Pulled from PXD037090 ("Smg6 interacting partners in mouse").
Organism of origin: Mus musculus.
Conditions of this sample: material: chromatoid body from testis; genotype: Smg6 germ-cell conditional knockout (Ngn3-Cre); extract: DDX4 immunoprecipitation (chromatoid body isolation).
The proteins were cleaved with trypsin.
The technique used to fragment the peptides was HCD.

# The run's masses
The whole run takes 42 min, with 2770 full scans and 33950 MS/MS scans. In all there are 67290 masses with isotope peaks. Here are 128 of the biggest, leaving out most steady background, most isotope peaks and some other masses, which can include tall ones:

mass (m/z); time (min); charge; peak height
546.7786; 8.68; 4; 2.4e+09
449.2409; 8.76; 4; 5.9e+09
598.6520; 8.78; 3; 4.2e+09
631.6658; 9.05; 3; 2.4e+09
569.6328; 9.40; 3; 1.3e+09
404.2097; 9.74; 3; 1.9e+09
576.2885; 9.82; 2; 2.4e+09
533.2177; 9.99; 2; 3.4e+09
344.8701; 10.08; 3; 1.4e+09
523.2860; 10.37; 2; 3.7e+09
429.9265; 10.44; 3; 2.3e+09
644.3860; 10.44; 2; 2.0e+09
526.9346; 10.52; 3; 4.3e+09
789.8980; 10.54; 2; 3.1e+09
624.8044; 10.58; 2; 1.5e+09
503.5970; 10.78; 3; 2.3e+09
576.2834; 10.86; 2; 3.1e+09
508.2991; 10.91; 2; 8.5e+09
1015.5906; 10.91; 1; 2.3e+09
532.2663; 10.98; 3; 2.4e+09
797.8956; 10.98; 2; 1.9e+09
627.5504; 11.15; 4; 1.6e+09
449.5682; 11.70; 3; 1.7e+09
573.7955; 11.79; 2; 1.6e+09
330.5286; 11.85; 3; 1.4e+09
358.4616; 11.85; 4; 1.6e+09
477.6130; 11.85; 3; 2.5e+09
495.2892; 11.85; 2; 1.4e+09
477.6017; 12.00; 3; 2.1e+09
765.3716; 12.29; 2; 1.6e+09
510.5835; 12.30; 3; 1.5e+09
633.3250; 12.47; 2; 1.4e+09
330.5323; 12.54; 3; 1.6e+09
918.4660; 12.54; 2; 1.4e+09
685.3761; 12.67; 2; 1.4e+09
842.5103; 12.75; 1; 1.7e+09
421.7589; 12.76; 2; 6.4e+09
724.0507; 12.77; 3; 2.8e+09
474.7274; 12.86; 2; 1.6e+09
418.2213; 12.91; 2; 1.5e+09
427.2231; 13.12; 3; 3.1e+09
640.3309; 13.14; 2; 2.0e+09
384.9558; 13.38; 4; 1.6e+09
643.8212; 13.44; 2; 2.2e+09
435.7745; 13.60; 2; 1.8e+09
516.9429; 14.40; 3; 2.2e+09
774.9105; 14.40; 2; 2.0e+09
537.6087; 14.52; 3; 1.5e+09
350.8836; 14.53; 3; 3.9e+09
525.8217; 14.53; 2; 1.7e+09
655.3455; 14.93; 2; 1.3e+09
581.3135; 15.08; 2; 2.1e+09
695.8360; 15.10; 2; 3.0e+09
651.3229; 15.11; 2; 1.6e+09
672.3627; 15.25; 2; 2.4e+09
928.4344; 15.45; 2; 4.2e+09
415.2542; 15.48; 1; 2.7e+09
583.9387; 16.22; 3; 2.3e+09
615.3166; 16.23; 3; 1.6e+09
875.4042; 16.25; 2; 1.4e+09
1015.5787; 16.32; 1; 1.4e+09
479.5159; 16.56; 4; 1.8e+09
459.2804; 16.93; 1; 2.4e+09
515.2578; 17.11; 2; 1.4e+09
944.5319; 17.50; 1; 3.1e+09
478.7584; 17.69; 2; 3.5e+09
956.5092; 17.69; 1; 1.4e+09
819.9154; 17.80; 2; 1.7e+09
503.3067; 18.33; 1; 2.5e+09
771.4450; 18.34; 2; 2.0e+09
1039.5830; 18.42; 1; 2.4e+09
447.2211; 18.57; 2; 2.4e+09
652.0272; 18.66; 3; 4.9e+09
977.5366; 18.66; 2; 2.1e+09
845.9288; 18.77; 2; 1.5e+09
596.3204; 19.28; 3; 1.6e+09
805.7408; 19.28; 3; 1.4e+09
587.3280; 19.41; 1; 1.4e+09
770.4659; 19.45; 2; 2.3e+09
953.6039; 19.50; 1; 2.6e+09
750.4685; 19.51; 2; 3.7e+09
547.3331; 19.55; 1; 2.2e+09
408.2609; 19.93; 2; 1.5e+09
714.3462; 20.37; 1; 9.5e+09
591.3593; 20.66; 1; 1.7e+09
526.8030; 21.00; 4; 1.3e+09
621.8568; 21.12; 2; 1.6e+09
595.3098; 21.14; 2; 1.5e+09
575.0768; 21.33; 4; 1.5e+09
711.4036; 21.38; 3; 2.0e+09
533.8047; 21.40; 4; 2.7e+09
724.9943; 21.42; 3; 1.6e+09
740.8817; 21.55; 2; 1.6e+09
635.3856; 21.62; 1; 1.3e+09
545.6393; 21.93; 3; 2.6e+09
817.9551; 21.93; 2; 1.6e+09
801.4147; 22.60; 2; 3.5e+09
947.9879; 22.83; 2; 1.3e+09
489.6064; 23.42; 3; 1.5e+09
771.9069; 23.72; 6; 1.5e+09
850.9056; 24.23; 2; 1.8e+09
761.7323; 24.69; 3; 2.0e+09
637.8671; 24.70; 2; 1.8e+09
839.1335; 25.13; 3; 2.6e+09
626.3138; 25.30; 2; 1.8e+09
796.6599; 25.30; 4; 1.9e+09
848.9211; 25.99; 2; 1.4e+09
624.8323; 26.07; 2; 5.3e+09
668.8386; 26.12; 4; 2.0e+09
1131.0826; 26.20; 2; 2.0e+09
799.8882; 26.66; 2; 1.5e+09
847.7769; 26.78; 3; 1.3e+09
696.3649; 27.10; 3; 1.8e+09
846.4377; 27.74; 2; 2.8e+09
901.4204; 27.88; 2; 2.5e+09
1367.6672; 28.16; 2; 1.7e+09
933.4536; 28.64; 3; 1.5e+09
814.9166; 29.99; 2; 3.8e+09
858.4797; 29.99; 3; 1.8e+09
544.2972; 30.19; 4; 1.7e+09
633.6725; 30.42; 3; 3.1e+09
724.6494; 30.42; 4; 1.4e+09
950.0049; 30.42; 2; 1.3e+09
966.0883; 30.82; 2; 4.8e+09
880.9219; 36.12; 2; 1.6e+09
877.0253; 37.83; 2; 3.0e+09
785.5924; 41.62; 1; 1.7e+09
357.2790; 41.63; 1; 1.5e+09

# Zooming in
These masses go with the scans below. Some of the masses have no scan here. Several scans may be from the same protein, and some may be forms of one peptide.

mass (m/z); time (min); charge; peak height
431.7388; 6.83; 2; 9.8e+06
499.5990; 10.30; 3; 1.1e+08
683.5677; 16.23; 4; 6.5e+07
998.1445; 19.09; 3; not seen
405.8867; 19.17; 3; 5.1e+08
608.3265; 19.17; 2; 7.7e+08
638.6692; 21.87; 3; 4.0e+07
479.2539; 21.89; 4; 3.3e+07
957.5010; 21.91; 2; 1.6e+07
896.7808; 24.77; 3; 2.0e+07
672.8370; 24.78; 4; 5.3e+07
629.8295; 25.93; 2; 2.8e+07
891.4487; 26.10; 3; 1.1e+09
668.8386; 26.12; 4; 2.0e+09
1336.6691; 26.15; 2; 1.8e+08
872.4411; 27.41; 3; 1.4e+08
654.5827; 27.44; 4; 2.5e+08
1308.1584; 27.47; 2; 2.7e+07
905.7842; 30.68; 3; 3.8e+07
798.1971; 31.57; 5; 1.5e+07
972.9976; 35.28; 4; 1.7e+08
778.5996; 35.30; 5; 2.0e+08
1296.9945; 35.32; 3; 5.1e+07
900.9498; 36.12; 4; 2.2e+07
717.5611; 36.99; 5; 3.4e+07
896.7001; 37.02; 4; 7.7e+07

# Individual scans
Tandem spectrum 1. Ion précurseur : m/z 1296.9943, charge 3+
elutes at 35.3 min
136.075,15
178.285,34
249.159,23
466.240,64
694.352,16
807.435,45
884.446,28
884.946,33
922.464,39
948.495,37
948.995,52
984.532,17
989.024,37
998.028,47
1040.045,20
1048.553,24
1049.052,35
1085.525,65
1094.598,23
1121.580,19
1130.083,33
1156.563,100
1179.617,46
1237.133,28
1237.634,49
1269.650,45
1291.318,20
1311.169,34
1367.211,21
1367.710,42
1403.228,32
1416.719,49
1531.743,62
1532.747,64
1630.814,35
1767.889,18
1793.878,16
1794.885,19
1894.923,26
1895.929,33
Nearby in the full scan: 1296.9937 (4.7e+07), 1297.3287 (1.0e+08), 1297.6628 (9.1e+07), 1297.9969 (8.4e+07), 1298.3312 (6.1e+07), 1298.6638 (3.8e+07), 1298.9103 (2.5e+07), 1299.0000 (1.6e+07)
Top hit: LYSEFLGKRPWFAGDKVTYVDFLAYDILDQYR (confidence 90%)
Source protein: Glutathione S-transferase Mu 1 (Gstm1, P10649) (or a close relative)
Peak identities:
| m/z | ion |
|---|---|
| 466.240 | y3 |
| 694.352 | y5 |
| 807.435 | y6 |
| 922.464 | y7 |
| 1085.525 | y8 |
| 1156.563 | y9 |
| 1269.650 | y10 |
| 1416.719 | y11 |
| 1531.743 | y12 |
| 1630.814 | y13 |
| 1793.878 | y14 |
| 1894.923 | y15 |
| 1094.598 | b9 |
| 1767.889 | b15 |
| 884.446 | b15^2 |
| 948.495 | b16^2 |
| 998.028 | b17^2 |
| 1048.553 | b18^2 |
| 1130.083 | b19^2 |
| 1179.617 | b20^2 |
| 1237.133 | b21^2 |
| 1367.211 | b23^2 |
| 989.024 | b17-H2O^2 |
| 1040.045 | b18-NH3^2 |
| 1121.580 | b19-NH3^2 |
| 249.159 | a2 |
| 1291.318 | p-NH3^3 |
| 136.075 | imm(Y) |
| 884.946 | b15^2 iso1 |
| 948.995 | b16^2 iso1 |
| 1049.052 | b18^2 iso1 |
| 1237.634 | b21^2 iso1 |
| 1367.710 | b23^2 iso1 |
| 1532.747 | y12 iso1 |
| 1794.885 | y14 iso1 |
| 1895.929 | y15 iso1 |

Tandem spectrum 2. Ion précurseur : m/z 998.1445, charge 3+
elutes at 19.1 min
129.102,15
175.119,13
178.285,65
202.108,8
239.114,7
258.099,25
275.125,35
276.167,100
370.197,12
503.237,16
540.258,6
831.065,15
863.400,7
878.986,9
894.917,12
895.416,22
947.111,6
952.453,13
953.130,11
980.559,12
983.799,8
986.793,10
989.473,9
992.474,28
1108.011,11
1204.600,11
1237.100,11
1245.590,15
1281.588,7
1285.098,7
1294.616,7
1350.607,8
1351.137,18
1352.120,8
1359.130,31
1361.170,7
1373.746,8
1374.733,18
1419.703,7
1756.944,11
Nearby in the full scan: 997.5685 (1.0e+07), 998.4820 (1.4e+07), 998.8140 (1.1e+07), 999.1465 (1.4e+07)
Top hit: HHLDGETEEERIRADIVENQVMDTR (confidence 90%)
Source protein: Glutathione S-transferase Mu 1 (Gstm1, P10649)
Peak identities:
| m/z | ion |
|---|---|
| 175.119 | y1 |
| 276.167 | y2 |
| 863.400 | y7 |
| 1204.600 | y10 |
| 1245.590 | y21^2 |
| 952.453 | y24^3 |
| 275.125 | b2 |
| 503.237 | b4 |
| 894.917 | b15^2 |
| 1359.130 | b23^2 |
| 1351.137 | y23-NH3^2 |
| 370.197 | b3-H2O |
| 1350.607 | b23-NH3^2 |
| 992.474 | p-NH3^3 |
| 895.416 | b15^2 iso1 |

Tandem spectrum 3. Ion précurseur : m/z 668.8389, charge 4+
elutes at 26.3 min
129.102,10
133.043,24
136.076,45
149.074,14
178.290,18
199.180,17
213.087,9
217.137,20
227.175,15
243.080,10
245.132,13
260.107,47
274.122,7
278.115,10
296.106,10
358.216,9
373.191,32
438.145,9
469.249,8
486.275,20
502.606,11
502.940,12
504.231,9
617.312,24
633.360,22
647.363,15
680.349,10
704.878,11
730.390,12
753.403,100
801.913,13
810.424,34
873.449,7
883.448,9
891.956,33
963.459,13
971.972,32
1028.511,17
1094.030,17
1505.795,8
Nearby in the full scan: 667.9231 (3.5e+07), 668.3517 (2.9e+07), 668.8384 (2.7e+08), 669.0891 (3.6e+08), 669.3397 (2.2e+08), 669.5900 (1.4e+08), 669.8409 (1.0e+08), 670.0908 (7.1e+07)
Top hit: MQLIMLC[Carbamidomethyl]YNPDFEKQKPEFLK (confidence 99%)
Source protein: Glutathione S-transferase Mu 1 (Gstm1, P10649)
Peak identities:
| m/z | ion |
|---|---|
| 633.360 | y5 |
| 647.363 | y10^2 |
| 704.878 | y11^2 |
| 1505.795 | y12 |
| 753.403 | y12^2 |
| 502.606 | y12^3 |
| 810.424 | y13^2 |
| 891.956 | y14^2 |
| 971.972 | y15^2 |
| 1028.511 | y16^2 |
| 1094.030 | y17^2 |
| 260.107 | b2 |
| 373.191 | b3 |
| 486.275 | b4 |
| 617.312 | b5 |
| 730.390 | b6 |
| 129.102 | y1-H2O |
| 801.913 | y13-NH3^2 |
| 883.448 | y14-NH3^2 |
| 963.459 | y15-NH3^2 |
| 243.080 | b2-NH3 |
| 469.249 | b4-NH3 |
| 199.180 | internal LI-CO |
| 213.087 | internal PD |
| 217.137 | internal IM-CO |
| 227.175 | internal LI |
| 245.132 | internal IM |
| 274.122 | internal LC[Carbamidomethyl] |
| 278.115 | internal YN |
| 358.216 | internal LIM |
| 438.145 | internal C[Carbamidomethyl]YN |
| 133.043 | imm(C(cam)) |
| 136.076 | imm(Y) |
| 502.940 | y12^3 iso1 |

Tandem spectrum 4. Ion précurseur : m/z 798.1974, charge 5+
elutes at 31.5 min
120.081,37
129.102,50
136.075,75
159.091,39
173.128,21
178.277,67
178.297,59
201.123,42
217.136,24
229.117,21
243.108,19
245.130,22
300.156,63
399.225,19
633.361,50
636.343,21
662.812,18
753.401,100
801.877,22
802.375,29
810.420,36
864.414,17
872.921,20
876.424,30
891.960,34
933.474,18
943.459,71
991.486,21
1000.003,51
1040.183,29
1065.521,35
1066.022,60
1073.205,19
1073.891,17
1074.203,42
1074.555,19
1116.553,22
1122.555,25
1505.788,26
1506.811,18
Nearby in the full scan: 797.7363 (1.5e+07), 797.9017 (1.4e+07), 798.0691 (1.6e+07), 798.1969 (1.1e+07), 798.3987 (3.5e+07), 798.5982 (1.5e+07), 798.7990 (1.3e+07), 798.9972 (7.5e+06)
Relative to scan 3, this peptide measures about 1314.62 Da heavier. Recurring here: that scan's y5, y12, y12^2, y13^2 and y14^2.
Top hit: ADIVENQVMDTRMQLIMLCYNPDFEKQKPEFLK (confidence 90%)
Source protein: Glutathione S-transferase Mu 1 (Gstm1, P10649)
Peak identities:
| m/z | ion |
|---|---|
| 633.361 | y5 |
| 1505.788 | y12 |
| 753.401 | y12^2 |
| 810.420 | y13^2 |
| 891.960 | y14^2 |
| 943.459 | y15^2 |
| 1000.003 | y16^2 |
| 1065.521 | y17^2 |
| 1040.183 | y25^3 |
| 1073.205 | y26^3 |
| 300.156 | b3 |
| 399.225 | b4 |
| 872.921 | b15^2 |
| 129.102 | y1-H2O |
| 991.486 | y16-NH3^2 |
| 864.414 | b15-NH3^2 |
| 201.123 | internal DI-CO |
| 217.136 | internal IM-CO |
| 229.117 | internal DI |
| 243.108 | internal NQ |
| 245.130 | internal IM |
| 120.081 | imm(F) |
| 136.075 | imm(Y) |
| 1066.022 | y17^2 iso1 |

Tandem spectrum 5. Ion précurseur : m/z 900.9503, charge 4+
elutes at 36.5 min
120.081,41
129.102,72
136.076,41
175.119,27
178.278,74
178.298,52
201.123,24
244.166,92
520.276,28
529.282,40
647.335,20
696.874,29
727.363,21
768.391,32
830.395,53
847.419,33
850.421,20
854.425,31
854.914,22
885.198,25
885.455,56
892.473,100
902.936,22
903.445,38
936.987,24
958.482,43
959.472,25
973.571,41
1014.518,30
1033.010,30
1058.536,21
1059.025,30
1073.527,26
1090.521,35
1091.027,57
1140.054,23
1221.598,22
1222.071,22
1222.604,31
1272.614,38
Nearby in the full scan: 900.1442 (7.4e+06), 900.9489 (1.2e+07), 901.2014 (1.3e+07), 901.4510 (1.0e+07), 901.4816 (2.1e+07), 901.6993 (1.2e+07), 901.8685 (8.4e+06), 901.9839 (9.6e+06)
Top hit: RPWFAGDKVTYVDFLAYDILDQYRM[Oxidation]FEPK as its M+1 isotope (confidence 90%)
Source protein: Glutathione S-transferase Mu 1 (Gstm1, P10649) (or a close relative)
Peak identities:
| m/z | ion |
|---|---|
| 244.166 | y2 |
| 520.276 | y4 |
| 902.936 | y14^2 |
| 959.472 | y15^2 |
| 1033.010 | y16^2 |
| 1090.521 | y17^2 |
| 727.363 | y17^3 |
| 1140.054 | y18^2 |
| 1221.598 | y19^2 |
| 830.395 | b7 |
| 958.482 | b8 |
| 529.282 | b9^2 |
| 768.391 | b13^2 |
| 129.102 | y1-H2O |
| 120.081 | imm(F) |
| 136.076 | imm(Y) |
| 903.445 | y14^2 iso1 |
| 1091.027 | y17^2 iso1 |

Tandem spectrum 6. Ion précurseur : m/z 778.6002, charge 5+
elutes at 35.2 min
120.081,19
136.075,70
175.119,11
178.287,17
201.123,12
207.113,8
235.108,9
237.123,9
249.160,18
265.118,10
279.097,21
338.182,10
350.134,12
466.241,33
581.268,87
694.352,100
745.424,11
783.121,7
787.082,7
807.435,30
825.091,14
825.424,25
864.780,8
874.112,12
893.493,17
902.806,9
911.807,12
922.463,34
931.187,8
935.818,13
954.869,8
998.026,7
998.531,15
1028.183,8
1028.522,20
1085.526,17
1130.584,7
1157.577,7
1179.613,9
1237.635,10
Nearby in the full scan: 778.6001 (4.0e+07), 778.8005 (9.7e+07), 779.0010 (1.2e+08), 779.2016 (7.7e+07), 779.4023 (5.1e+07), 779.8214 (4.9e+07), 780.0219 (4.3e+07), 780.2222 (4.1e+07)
The same neutral mass as scan 1, in a different charge state and at about the same time. Recurring here: that scan's b17^2, b20^2, y3, y5, y6, y7 and y8.
Top hit: LYSEFLGKRPWFAGDKVTYVDFLAYDILDQYR (confidence 90%)
Source protein: Glutathione S-transferase Mu 1 (Gstm1, P10649) (or a close relative)
Peak identities:
| m/z | ion |
|---|---|
| 175.119 | y1 |
| 338.182 | y2 |
| 466.241 | y3 |
| 581.268 | y4 |
| 694.352 | y5 |
| 807.435 | y6 |
| 922.463 | y7 |
| 1085.526 | y8 |
| 998.026 | b17^2 |
| 1179.613 | b20^2 |
| 825.091 | b21^3 |
| 874.112 | b22^3 |
| 911.807 | b23^3 |
| 1028.183 | b26^3 |
| 249.160 | a2 |
| 201.123 | internal VT |
| 207.113 | internal AY-CO |
| 235.108 | internal AY |
| 237.123 | internal TY-CO |
| 265.118 | internal TY |
| 279.097 | internal YD |
| 350.134 | internal AYD |
| 120.081 | imm(F) |
| 136.075 | imm(Y) |
| 825.424 | b21^3 iso1 |
| 998.531 | b17^2 iso1 |
| 1028.522 | b26^3 iso1 |

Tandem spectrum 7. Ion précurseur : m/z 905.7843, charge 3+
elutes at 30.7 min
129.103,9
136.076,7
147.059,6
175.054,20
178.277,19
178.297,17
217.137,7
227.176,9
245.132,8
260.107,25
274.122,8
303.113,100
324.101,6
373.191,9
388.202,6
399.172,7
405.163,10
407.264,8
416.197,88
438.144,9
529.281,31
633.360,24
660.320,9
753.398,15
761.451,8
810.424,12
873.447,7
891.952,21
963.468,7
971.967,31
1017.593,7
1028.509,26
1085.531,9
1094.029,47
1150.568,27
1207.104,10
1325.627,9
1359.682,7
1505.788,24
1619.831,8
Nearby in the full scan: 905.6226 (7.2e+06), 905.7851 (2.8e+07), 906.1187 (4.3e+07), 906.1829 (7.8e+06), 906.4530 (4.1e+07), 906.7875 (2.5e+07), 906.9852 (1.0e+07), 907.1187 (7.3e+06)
Compared with scan 3, this peptide measures about 43.00 Da heavier. Shared peaks include that scan's y5, y12, y12^2, y13^2, y14^2, y15^2, y16^2 and y17^2. Shifted by that mass: that scan's b2 to 303.113, b3 to 416.197, b4 to 529.281, b5 to 660.320.
Top hit: [Carbamyl]-MQLIMLC[Carbamidomethyl]YNPDFEKQKPEFLK (confidence 90%)
Source protein: Glutathione S-transferase Mu 1 (Gstm1, P10649)
Peak identities:
| m/z | ion |
|---|---|
| 407.264 | y3 |
| 633.360 | y5 |
| 761.451 | y6 |
| 1017.593 | y8 |
| 1505.788 | y12 |
| 753.398 | y12^2 |
| 1619.831 | y13 |
| 810.424 | y13^2 |
| 891.952 | y14^2 |
| 971.967 | y15^2 |
| 1028.509 | y16^2 |
| 1094.029 | y17^2 |
| 1150.568 | y18^2 |
| 1207.104 | y19^2 |
| 175.054 | b1 |
| 303.113 | b2 |
| 416.197 | b3 |
| 529.281 | b4 |
| 660.320 | b5 |
| 129.103 | y1-H2O |
| 963.468 | y15-NH3^2 |
| 1085.531 | y17-NH3^2 |
| 399.172 | b3-NH3 |
| 147.059 | a1 |
| 388.202 | a3 |
| 217.137 | internal IM-CO |
| 227.176 | internal LI |
| 245.132 | internal IM |
| 274.122 | internal LC[Carbamidomethyl] |
| 324.101 | internal C[Carbamidomethyl]Y |
| 405.163 | internal MLC[Carbamidomethyl] |
| 438.144 | internal C[Carbamidomethyl]YN |
| 136.076 | imm(Y) |

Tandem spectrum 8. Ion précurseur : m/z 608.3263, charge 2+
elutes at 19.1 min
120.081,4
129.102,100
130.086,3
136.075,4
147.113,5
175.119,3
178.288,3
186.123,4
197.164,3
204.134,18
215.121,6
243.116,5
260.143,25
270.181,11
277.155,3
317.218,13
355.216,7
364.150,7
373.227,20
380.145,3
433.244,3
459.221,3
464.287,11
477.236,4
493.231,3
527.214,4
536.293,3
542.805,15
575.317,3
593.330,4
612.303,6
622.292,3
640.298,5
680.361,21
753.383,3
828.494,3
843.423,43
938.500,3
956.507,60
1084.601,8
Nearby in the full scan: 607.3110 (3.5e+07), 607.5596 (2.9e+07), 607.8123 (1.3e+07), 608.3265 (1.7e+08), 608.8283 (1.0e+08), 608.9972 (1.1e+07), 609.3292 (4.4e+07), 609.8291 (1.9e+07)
Top hit: MKLYSEFLGK (confidence 99%)
Source protein: Glutathione S-transferase Mu 1 (Gstm1, P10649) (or a close relative)
Peak identities:
| m/z | ion |
|---|---|
| 147.113 | y1 |
| 204.134 | y2 |
| 317.218 | y3 |
| 464.287 | y4 |
| 593.330 | y5 |
| 680.361 | y6 |
| 843.423 | y7 |
| 956.507 | y8 |
| 1084.601 | y9 |
| 542.805 | y9^2 |
| 260.143 | b2 |
| 373.227 | b3 |
| 536.293 | b4 |
| 129.102 | y1-H2O |
| 130.086 | y1-NH3 |
| 186.123 | y2-H2O |
| 575.317 | y5-H2O |
| 938.500 | y8-H2O |
| 243.116 | b2-NH3 |
| 355.216 | b3-H2O |
| 277.155 | internal LY |
| 364.150 | internal SEF |
| 380.145 | internal YSE |
| 477.236 | internal SEFL |
| 493.231 | internal LYSE |
| 527.214 | internal YSEF |
| 120.081 | imm(F) |
| 136.075 | imm(Y) |

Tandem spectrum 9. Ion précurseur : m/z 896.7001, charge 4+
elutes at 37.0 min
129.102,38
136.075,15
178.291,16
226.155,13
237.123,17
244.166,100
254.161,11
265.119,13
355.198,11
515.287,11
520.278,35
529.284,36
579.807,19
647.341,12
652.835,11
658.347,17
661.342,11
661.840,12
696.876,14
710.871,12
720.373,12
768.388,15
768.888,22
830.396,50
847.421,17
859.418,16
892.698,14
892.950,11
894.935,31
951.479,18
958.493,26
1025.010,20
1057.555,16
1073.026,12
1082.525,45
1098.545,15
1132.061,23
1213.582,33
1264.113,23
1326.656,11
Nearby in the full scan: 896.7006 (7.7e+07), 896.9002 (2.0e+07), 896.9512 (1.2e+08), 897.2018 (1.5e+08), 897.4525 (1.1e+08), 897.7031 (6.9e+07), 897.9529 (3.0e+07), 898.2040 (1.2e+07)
Top hit: RPWFAGDKVTYVDFLAYDILDQYRMFEPK (confidence 99%)
Source protein: Glutathione S-transferase Mu 1 (Gstm1, P10649) (or a close relative)
Peak identities:
| m/z | ion |
|---|---|
| 244.166 | y2 |
| 520.278 | y4 |
| 1098.545 | y8 |
| 1213.582 | y9 |
| 1326.656 | y10 |
| 720.373 | y11^2 |
| 859.418 | y13^2 |
| 894.935 | y14^2 |
| 951.479 | y15^2 |
| 1025.010 | y16^2 |
| 1082.525 | y17^2 |
| 1132.061 | y18^2 |
| 1264.113 | y20^2 |
| 254.161 | b2 |
| 658.347 | b5 |
| 830.396 | b7 |
| 958.493 | b8 |
| 1057.555 | b9 |
| 529.284 | b9^2 |
| 579.807 | b10^2 |
| 661.342 | b11^2 |
| 710.871 | b12^2 |
| 768.388 | b13^2 |
| 1073.026 | b18^2 |
| 129.102 | y1-H2O |
| 226.155 | y2-H2O |
| 355.198 | y3-H2O |
| 768.888 | y12-H2O^2 |
| 237.123 | internal TY-CO |
| 265.119 | internal TY |
| 136.075 | imm(Y) |
| 661.840 | b11^2 iso1 |

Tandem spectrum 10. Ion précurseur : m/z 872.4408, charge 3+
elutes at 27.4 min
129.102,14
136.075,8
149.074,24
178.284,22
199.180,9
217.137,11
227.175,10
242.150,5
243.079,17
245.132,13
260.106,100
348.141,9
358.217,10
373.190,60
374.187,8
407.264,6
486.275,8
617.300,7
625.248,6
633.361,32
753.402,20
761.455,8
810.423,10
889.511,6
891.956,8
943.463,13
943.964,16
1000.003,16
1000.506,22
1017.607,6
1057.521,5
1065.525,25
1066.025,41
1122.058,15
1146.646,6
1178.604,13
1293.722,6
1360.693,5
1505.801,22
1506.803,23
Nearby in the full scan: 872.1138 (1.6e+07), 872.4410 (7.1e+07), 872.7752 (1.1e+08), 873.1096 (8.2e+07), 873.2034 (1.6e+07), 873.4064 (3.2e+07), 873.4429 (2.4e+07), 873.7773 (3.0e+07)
Relative to scan 3, this peptide measures about 57.03 Da lighter. The peaks in common include that scan's b2, b3, b4, y5, y12, y12^2, y13^2 and y14^2. Moved by the same mass, divided by the ion's charge: scan 3's y15^2 to 943.463, y16^2 to 1000.003, y17^2 to 1065.525.
Top hit: MQLIMLCYNPDFEKQKPEFLK (confidence 99%)
Source protein: Glutathione S-transferase Mu 1 (Gstm1, P10649)
Peak identities:
| m/z | ion |
|---|---|
| 407.264 | y3 |
| 633.361 | y5 |
| 761.455 | y6 |
| 889.511 | y7 |
| 1017.607 | y8 |
| 1146.646 | y9 |
| 1293.722 | y10 |
| 1505.801 | y12 |
| 753.402 | y12^2 |
| 810.423 | y13^2 |
| 891.956 | y14^2 |
| 943.463 | y15^2 |
| 1000.003 | y16^2 |
| 1065.525 | y17^2 |
| 1122.058 | y18^2 |
| 1178.604 | y19^2 |
| 260.106 | b2 |
| 373.190 | b3 |
| 486.275 | b4 |
| 129.102 | y1-H2O |
| 243.079 | b2-NH3 |
| 199.180 | internal LI-CO |
| 217.137 | internal IM-CO |
| 227.175 | internal LI |
| 242.150 | internal QL |
| 245.132 | internal IM |
| 348.141 | internal MLC |
| 358.217 | internal LIM |
| 136.075 | imm(Y) |
| 943.964 | y15^2 iso1 |
| 1000.506 | y16^2 iso1 |
| 1066.025 | y17^2 iso1 |
| 1506.803 | y12 iso1 |

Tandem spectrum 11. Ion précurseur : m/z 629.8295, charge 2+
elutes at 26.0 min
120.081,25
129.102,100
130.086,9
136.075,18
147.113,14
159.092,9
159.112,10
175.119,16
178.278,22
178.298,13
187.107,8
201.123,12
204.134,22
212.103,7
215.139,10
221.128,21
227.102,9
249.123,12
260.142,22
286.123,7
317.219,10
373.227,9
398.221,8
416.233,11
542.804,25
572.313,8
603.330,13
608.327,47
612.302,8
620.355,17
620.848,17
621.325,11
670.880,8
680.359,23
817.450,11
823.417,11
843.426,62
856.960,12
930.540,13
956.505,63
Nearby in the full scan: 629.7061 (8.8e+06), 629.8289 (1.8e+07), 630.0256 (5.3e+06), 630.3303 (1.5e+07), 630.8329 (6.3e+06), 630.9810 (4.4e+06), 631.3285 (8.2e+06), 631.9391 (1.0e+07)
Compared with scan 8, the neutral mass is about 43.01 Da heavier. Recurring here: that scan's y1, y2, y3, y6, y7, y8 and y9^2. Moved by the same mass: that scan's b3 to 416.233.
Top hit: [Carbamyl]-MKLYSEFLGK (confidence 90%)
Source protein: Glutathione S-transferase Mu 1 (Gstm1, P10649) (or a close relative)
Peak identities:
| m/z | ion |
|---|---|
| 147.113 | y1 |
| 204.134 | y2 |
| 317.219 | y3 |
| 680.359 | y6 |
| 843.426 | y7 |
| 956.505 | y8 |
| 542.804 | y9^2 |
| 416.233 | b3 |
| 129.102 | y1-H2O |
| 130.086 | y1-NH3 |
| 187.107 | y2-NH3 |
| 286.123 | b2-NH3 |
| 398.221 | b3-H2O |
| 120.081 | imm(F) |
| 136.075 | imm(Y) |

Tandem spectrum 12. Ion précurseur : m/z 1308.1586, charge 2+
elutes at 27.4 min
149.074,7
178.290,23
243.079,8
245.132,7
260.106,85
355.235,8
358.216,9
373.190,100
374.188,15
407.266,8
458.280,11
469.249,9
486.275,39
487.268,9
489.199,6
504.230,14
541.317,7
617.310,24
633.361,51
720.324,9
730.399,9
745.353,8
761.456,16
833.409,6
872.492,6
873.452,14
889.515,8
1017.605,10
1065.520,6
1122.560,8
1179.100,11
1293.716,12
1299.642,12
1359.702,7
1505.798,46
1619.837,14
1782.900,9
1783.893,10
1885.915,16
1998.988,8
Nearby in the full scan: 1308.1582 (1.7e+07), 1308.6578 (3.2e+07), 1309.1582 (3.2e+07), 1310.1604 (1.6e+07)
Same neutral mass as scan 10, at another charge and at about the same time. Shared peaks include that scan's y3, y5, y6, y7, y8, y10, y12 and y17^2.
Top hit: MQLIMLCYNPDFEKQKPEFLK (confidence 99%)
Source protein: Glutathione S-transferase Mu 1 (Gstm1, P10649)
Peak identities:
| m/z | ion |
|---|---|
| 407.266 | y3 |
| 633.361 | y5 |
| 761.456 | y6 |
| 889.515 | y7 |
| 1017.605 | y8 |
| 1293.716 | y10 |
| 1505.798 | y12 |
| 1619.837 | y13 |
| 1782.900 | y14 |
| 1885.915 | y15 |
| 1998.988 | y16 |
| 1065.520 | y17^2 |
| 260.106 | b2 |
| 373.190 | b3 |
| 486.275 | b4 |
| 617.310 | b5 |
| 730.399 | b6 |
| 833.409 | b7 |
| 872.492 | y7-NH3 |
| 243.079 | b2-NH3 |
| 469.249 | b4-NH3 |
| 458.280 | a4 |
| 1299.642 | p-NH3^2 |
| 245.132 | internal IM |
| 355.235 | internal QLI |
| 358.216 | internal LIM |
| 489.199 | internal PDFE |
| 745.353 | internal PDFEKQ |
| 1783.893 | y14 iso1 |

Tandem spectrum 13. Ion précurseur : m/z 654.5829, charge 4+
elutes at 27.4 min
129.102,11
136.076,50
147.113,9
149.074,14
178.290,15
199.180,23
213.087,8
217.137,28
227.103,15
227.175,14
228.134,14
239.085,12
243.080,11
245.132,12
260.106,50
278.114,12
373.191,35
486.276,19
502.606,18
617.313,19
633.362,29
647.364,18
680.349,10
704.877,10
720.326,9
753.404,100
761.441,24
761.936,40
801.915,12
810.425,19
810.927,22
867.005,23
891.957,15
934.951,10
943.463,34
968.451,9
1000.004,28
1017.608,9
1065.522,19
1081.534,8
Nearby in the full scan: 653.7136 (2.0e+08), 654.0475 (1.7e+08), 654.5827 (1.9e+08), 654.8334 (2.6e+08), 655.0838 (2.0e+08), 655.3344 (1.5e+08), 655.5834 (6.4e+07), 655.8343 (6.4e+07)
The same neutral mass as scan 12, in a different charge state and at about the same time. Recurring here: scan 12's b2, b3, b4, b5, y5, y8 and y17^2.
Top hit: MQLIMLCYNPDFEKQKPEFLK (confidence 99%)
Source protein: Glutathione S-transferase Mu 1 (Gstm1, P10649)
Peak identities:
| m/z | ion |
|---|---|
| 147.113 | y1 |
| 633.362 | y5 |
| 1017.608 | y8 |
| 647.364 | y10^2 |
| 704.877 | y11^2 |
| 753.404 | y12^2 |
| 502.606 | y12^3 |
| 810.425 | y13^2 |
| 891.957 | y14^2 |
| 943.463 | y15^2 |
| 1000.004 | y16^2 |
| 1065.522 | y17^2 |
| 260.106 | b2 |
| 373.191 | b3 |
| 486.276 | b4 |
| 617.313 | b5 |
| 129.102 | y1-H2O |
| 801.915 | y13-NH3^2 |
| 934.951 | y15-NH3^2 |
| 243.080 | b2-NH3 |
| 199.180 | internal LI-CO |
| 213.087 | internal PD |
| 217.137 | internal IM-CO |
| 227.103 | internal PE |
| 227.175 | internal LI |
| 245.132 | internal IM |
| 278.114 | internal YN |
| 136.076 | imm(Y) |
| 810.927 | y13^2 iso1 |

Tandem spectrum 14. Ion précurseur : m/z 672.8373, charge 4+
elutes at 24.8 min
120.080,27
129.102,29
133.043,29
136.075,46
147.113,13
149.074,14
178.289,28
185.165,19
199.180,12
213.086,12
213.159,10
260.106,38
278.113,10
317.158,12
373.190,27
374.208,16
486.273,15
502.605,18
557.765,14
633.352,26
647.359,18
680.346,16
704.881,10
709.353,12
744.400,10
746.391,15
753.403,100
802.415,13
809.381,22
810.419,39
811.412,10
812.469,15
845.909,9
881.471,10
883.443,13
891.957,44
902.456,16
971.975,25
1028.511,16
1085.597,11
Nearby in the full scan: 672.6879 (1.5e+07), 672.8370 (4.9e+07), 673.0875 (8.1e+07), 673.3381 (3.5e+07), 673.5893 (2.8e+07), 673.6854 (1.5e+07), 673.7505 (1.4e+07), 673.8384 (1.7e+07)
Compared with scan 3, the neutral mass is about 15.99 Da heavier. Recurring here: that scan's y10^2, y11^2, y12^2, y12^3, y13^2, y14^2, y15^2 and y16^2. Moved by the same mass: scan 3's b6 to 746.391.
Top hit: MQLIM[Oxidation]LC[Carbamidomethyl]YNPDFEKQKPEFLK (confidence 99%)
Source protein: Glutathione S-transferase Mu 1 (Gstm1, P10649)
Peak identities:
| m/z | ion |
|---|---|
| 147.113 | y1 |
| 633.352 | y5 |
| 647.359 | y10^2 |
| 704.881 | y11^2 |
| 753.403 | y12^2 |
| 502.605 | y12^3 |
| 810.419 | y13^2 |
| 891.957 | y14^2 |
| 971.975 | y15^2 |
| 1028.511 | y16^2 |
| 260.106 | b2 |
| 373.190 | b3 |
| 486.273 | b4 |
| 746.391 | b6 |
| 129.102 | y1-H2O |
| 744.400 | y12-H2O^2 |
| 883.443 | y14-NH3^2 |
| 213.086 | internal PD |
| 278.113 | internal YN |
| 374.208 | internal LIM[Oxidation] |
| 120.080 | imm(F) |
| 133.043 | imm(C(cam)) |
| 136.075 | imm(Y) |

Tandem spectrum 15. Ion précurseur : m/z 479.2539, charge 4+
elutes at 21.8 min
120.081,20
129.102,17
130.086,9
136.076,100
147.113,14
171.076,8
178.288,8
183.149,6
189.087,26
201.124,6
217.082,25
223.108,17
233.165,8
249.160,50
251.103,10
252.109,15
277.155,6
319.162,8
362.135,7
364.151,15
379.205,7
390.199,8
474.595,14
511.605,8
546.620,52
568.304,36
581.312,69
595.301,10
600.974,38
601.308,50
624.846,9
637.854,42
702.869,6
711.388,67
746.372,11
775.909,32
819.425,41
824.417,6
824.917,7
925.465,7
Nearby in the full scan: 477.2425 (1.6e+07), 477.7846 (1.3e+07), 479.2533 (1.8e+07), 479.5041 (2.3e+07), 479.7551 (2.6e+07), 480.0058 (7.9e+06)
Top hit: LYSEFLGKRPWFAGDK (confidence 99%)
Source protein: Glutathione S-transferase Mu 1 (Gstm1, P10649) (or a close relative)
Peak identities:
| m/z | ion |
|---|---|
| 147.113 | y1 |
| 319.162 | y3 |
| 390.199 | y4 |
| 581.312 | y10^2 |
| 637.854 | y11^2 |
| 711.388 | y12^2 |
| 474.595 | y12^3 |
| 775.909 | y13^2 |
| 819.425 | y14^2 |
| 546.620 | y14^3 |
| 600.974 | y15^3 |
| 277.155 | b2 |
| 129.102 | y1-H2O |
| 130.086 | y1-NH3 |
| 702.869 | y12-NH3^2 |
| 249.160 | a2 |
| 189.087 | internal SE-CO |
| 217.082 | internal SE |
| 223.108 | internal YS-CO |
| 251.103 | internal YS |
| 364.151 | internal SEF |
| 120.081 | imm(F) |
| 136.076 | imm(Y) |
| 601.308 | y15^3 iso1 |

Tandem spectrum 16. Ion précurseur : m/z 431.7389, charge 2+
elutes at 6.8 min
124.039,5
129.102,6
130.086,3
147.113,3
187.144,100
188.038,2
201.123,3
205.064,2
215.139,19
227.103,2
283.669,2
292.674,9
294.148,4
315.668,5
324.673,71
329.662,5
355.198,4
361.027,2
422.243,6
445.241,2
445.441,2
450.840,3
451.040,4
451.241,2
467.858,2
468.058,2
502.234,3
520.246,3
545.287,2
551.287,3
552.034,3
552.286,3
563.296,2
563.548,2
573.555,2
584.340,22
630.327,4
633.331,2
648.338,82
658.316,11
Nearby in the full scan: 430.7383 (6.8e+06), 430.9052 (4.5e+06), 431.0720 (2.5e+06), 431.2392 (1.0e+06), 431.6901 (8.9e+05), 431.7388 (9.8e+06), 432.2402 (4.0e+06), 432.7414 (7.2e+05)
Top hit: TIPEKM[Oxidation]K (confidence 99%)
Source protein: Glutathione S-transferase Mu 1 (Gstm1, P10649)
Peak identities:
| m/z | ion |
|---|---|
| 147.113 | y1 |
| 294.148 | y2 |
| 422.243 | y3 |
| 551.287 | y4 |
| 648.338 | y5 |
| 324.673 | y5^2 |
| 215.139 | b2 |
| 129.102 | y1-H2O |
| 130.086 | y1-NH3 |
| 584.340 | y5-CH4SO |
| 630.327 | y5-H2O |
| 292.674 | y5-CH4SO^2 |
| 315.668 | y5-H2O^2 |
| 187.144 | a2 |
| 227.103 | internal PE |
| 355.198 | internal PEK |
| 502.234 | internal PEKM[Oxidation] |

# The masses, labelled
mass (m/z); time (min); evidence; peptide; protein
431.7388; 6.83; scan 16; TIPEKM[Oxidation]K; Gstm1
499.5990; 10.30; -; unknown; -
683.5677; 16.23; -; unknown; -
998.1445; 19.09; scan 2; HHLDGETEEERIRADIVENQVMDTR; Gstm1
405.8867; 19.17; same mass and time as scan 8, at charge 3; MKLYSEFLGK; Gstm1 (or a close relative)
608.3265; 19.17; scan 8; MKLYSEFLGK; Gstm1 (or a close relative)
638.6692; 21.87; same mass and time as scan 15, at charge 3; LYSEFLGKRPWFAGDK; Gstm1 (or a close relative)
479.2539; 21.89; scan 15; LYSEFLGKRPWFAGDK; Gstm1 (or a close relative)
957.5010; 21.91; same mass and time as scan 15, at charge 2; LYSEFLGKRPWFAGDK; Gstm1 (or a close relative)
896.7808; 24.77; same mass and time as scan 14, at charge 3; MQLIM[Oxidation]LC[Carbamidomethyl]YNPDFEKQKPEFLK; Gstm1
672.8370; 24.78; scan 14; MQLIM[Oxidation]LC[Carbamidomethyl]YNPDFEKQKPEFLK; Gstm1
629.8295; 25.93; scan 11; [Carbamyl]-MKLYSEFLGK; Gstm1 (or a close relative)
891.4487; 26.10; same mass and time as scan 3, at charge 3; MQLIMLC[Carbamidomethyl]YNPDFEKQKPEFLK; Gstm1
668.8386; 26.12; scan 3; MQLIMLC[Carbamidomethyl]YNPDFEKQKPEFLK; Gstm1
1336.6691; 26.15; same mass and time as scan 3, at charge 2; MQLIMLC[Carbamidomethyl]YNPDFEKQKPEFLK; Gstm1
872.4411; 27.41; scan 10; MQLIMLCYNPDFEKQKPEFLK; Gstm1
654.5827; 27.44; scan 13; MQLIMLCYNPDFEKQKPEFLK; Gstm1
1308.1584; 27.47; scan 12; MQLIMLCYNPDFEKQKPEFLK; Gstm1
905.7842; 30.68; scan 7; [Carbamyl]-MQLIMLC[Carbamidomethyl]YNPDFEKQKPEFLK; Gstm1
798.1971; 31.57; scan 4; ADIVENQVMDTRMQLIMLCYNPDFEKQKPEFLK; Gstm1
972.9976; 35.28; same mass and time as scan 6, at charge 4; LYSEFLGKRPWFAGDKVTYVDFLAYDILDQYR; Gstm1 (or a close relative)
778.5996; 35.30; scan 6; LYSEFLGKRPWFAGDKVTYVDFLAYDILDQYR; Gstm1 (or a close relative)
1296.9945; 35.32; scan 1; LYSEFLGKRPWFAGDKVTYVDFLAYDILDQYR; Gstm1 (or a close relative)
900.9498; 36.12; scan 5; RPWFAGDKVTYVDFLAYDILDQYRM[Oxidation]FEPK as its M+1 isotope; Gstm1 (or a close relative)
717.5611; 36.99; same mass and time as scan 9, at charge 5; RPWFAGDKVTYVDFLAYDILDQYRMFEPK; Gstm1 (or a close relative)
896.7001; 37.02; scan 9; RPWFAGDKVTYVDFLAYDILDQYRMFEPK; Gstm1 (or a close relative)

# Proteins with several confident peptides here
- Scans 1, 2, 3, 4, 5, 6, 7, 8, 9, 10, 11, 12, 13, 14, 15 and 16: 8 peptides of Glutathione S-transferase Mu 1 (Gstm1, P10649). These scans cover residues 84-173 of its 218 residues. 4 of the peptides could also come from a close relative.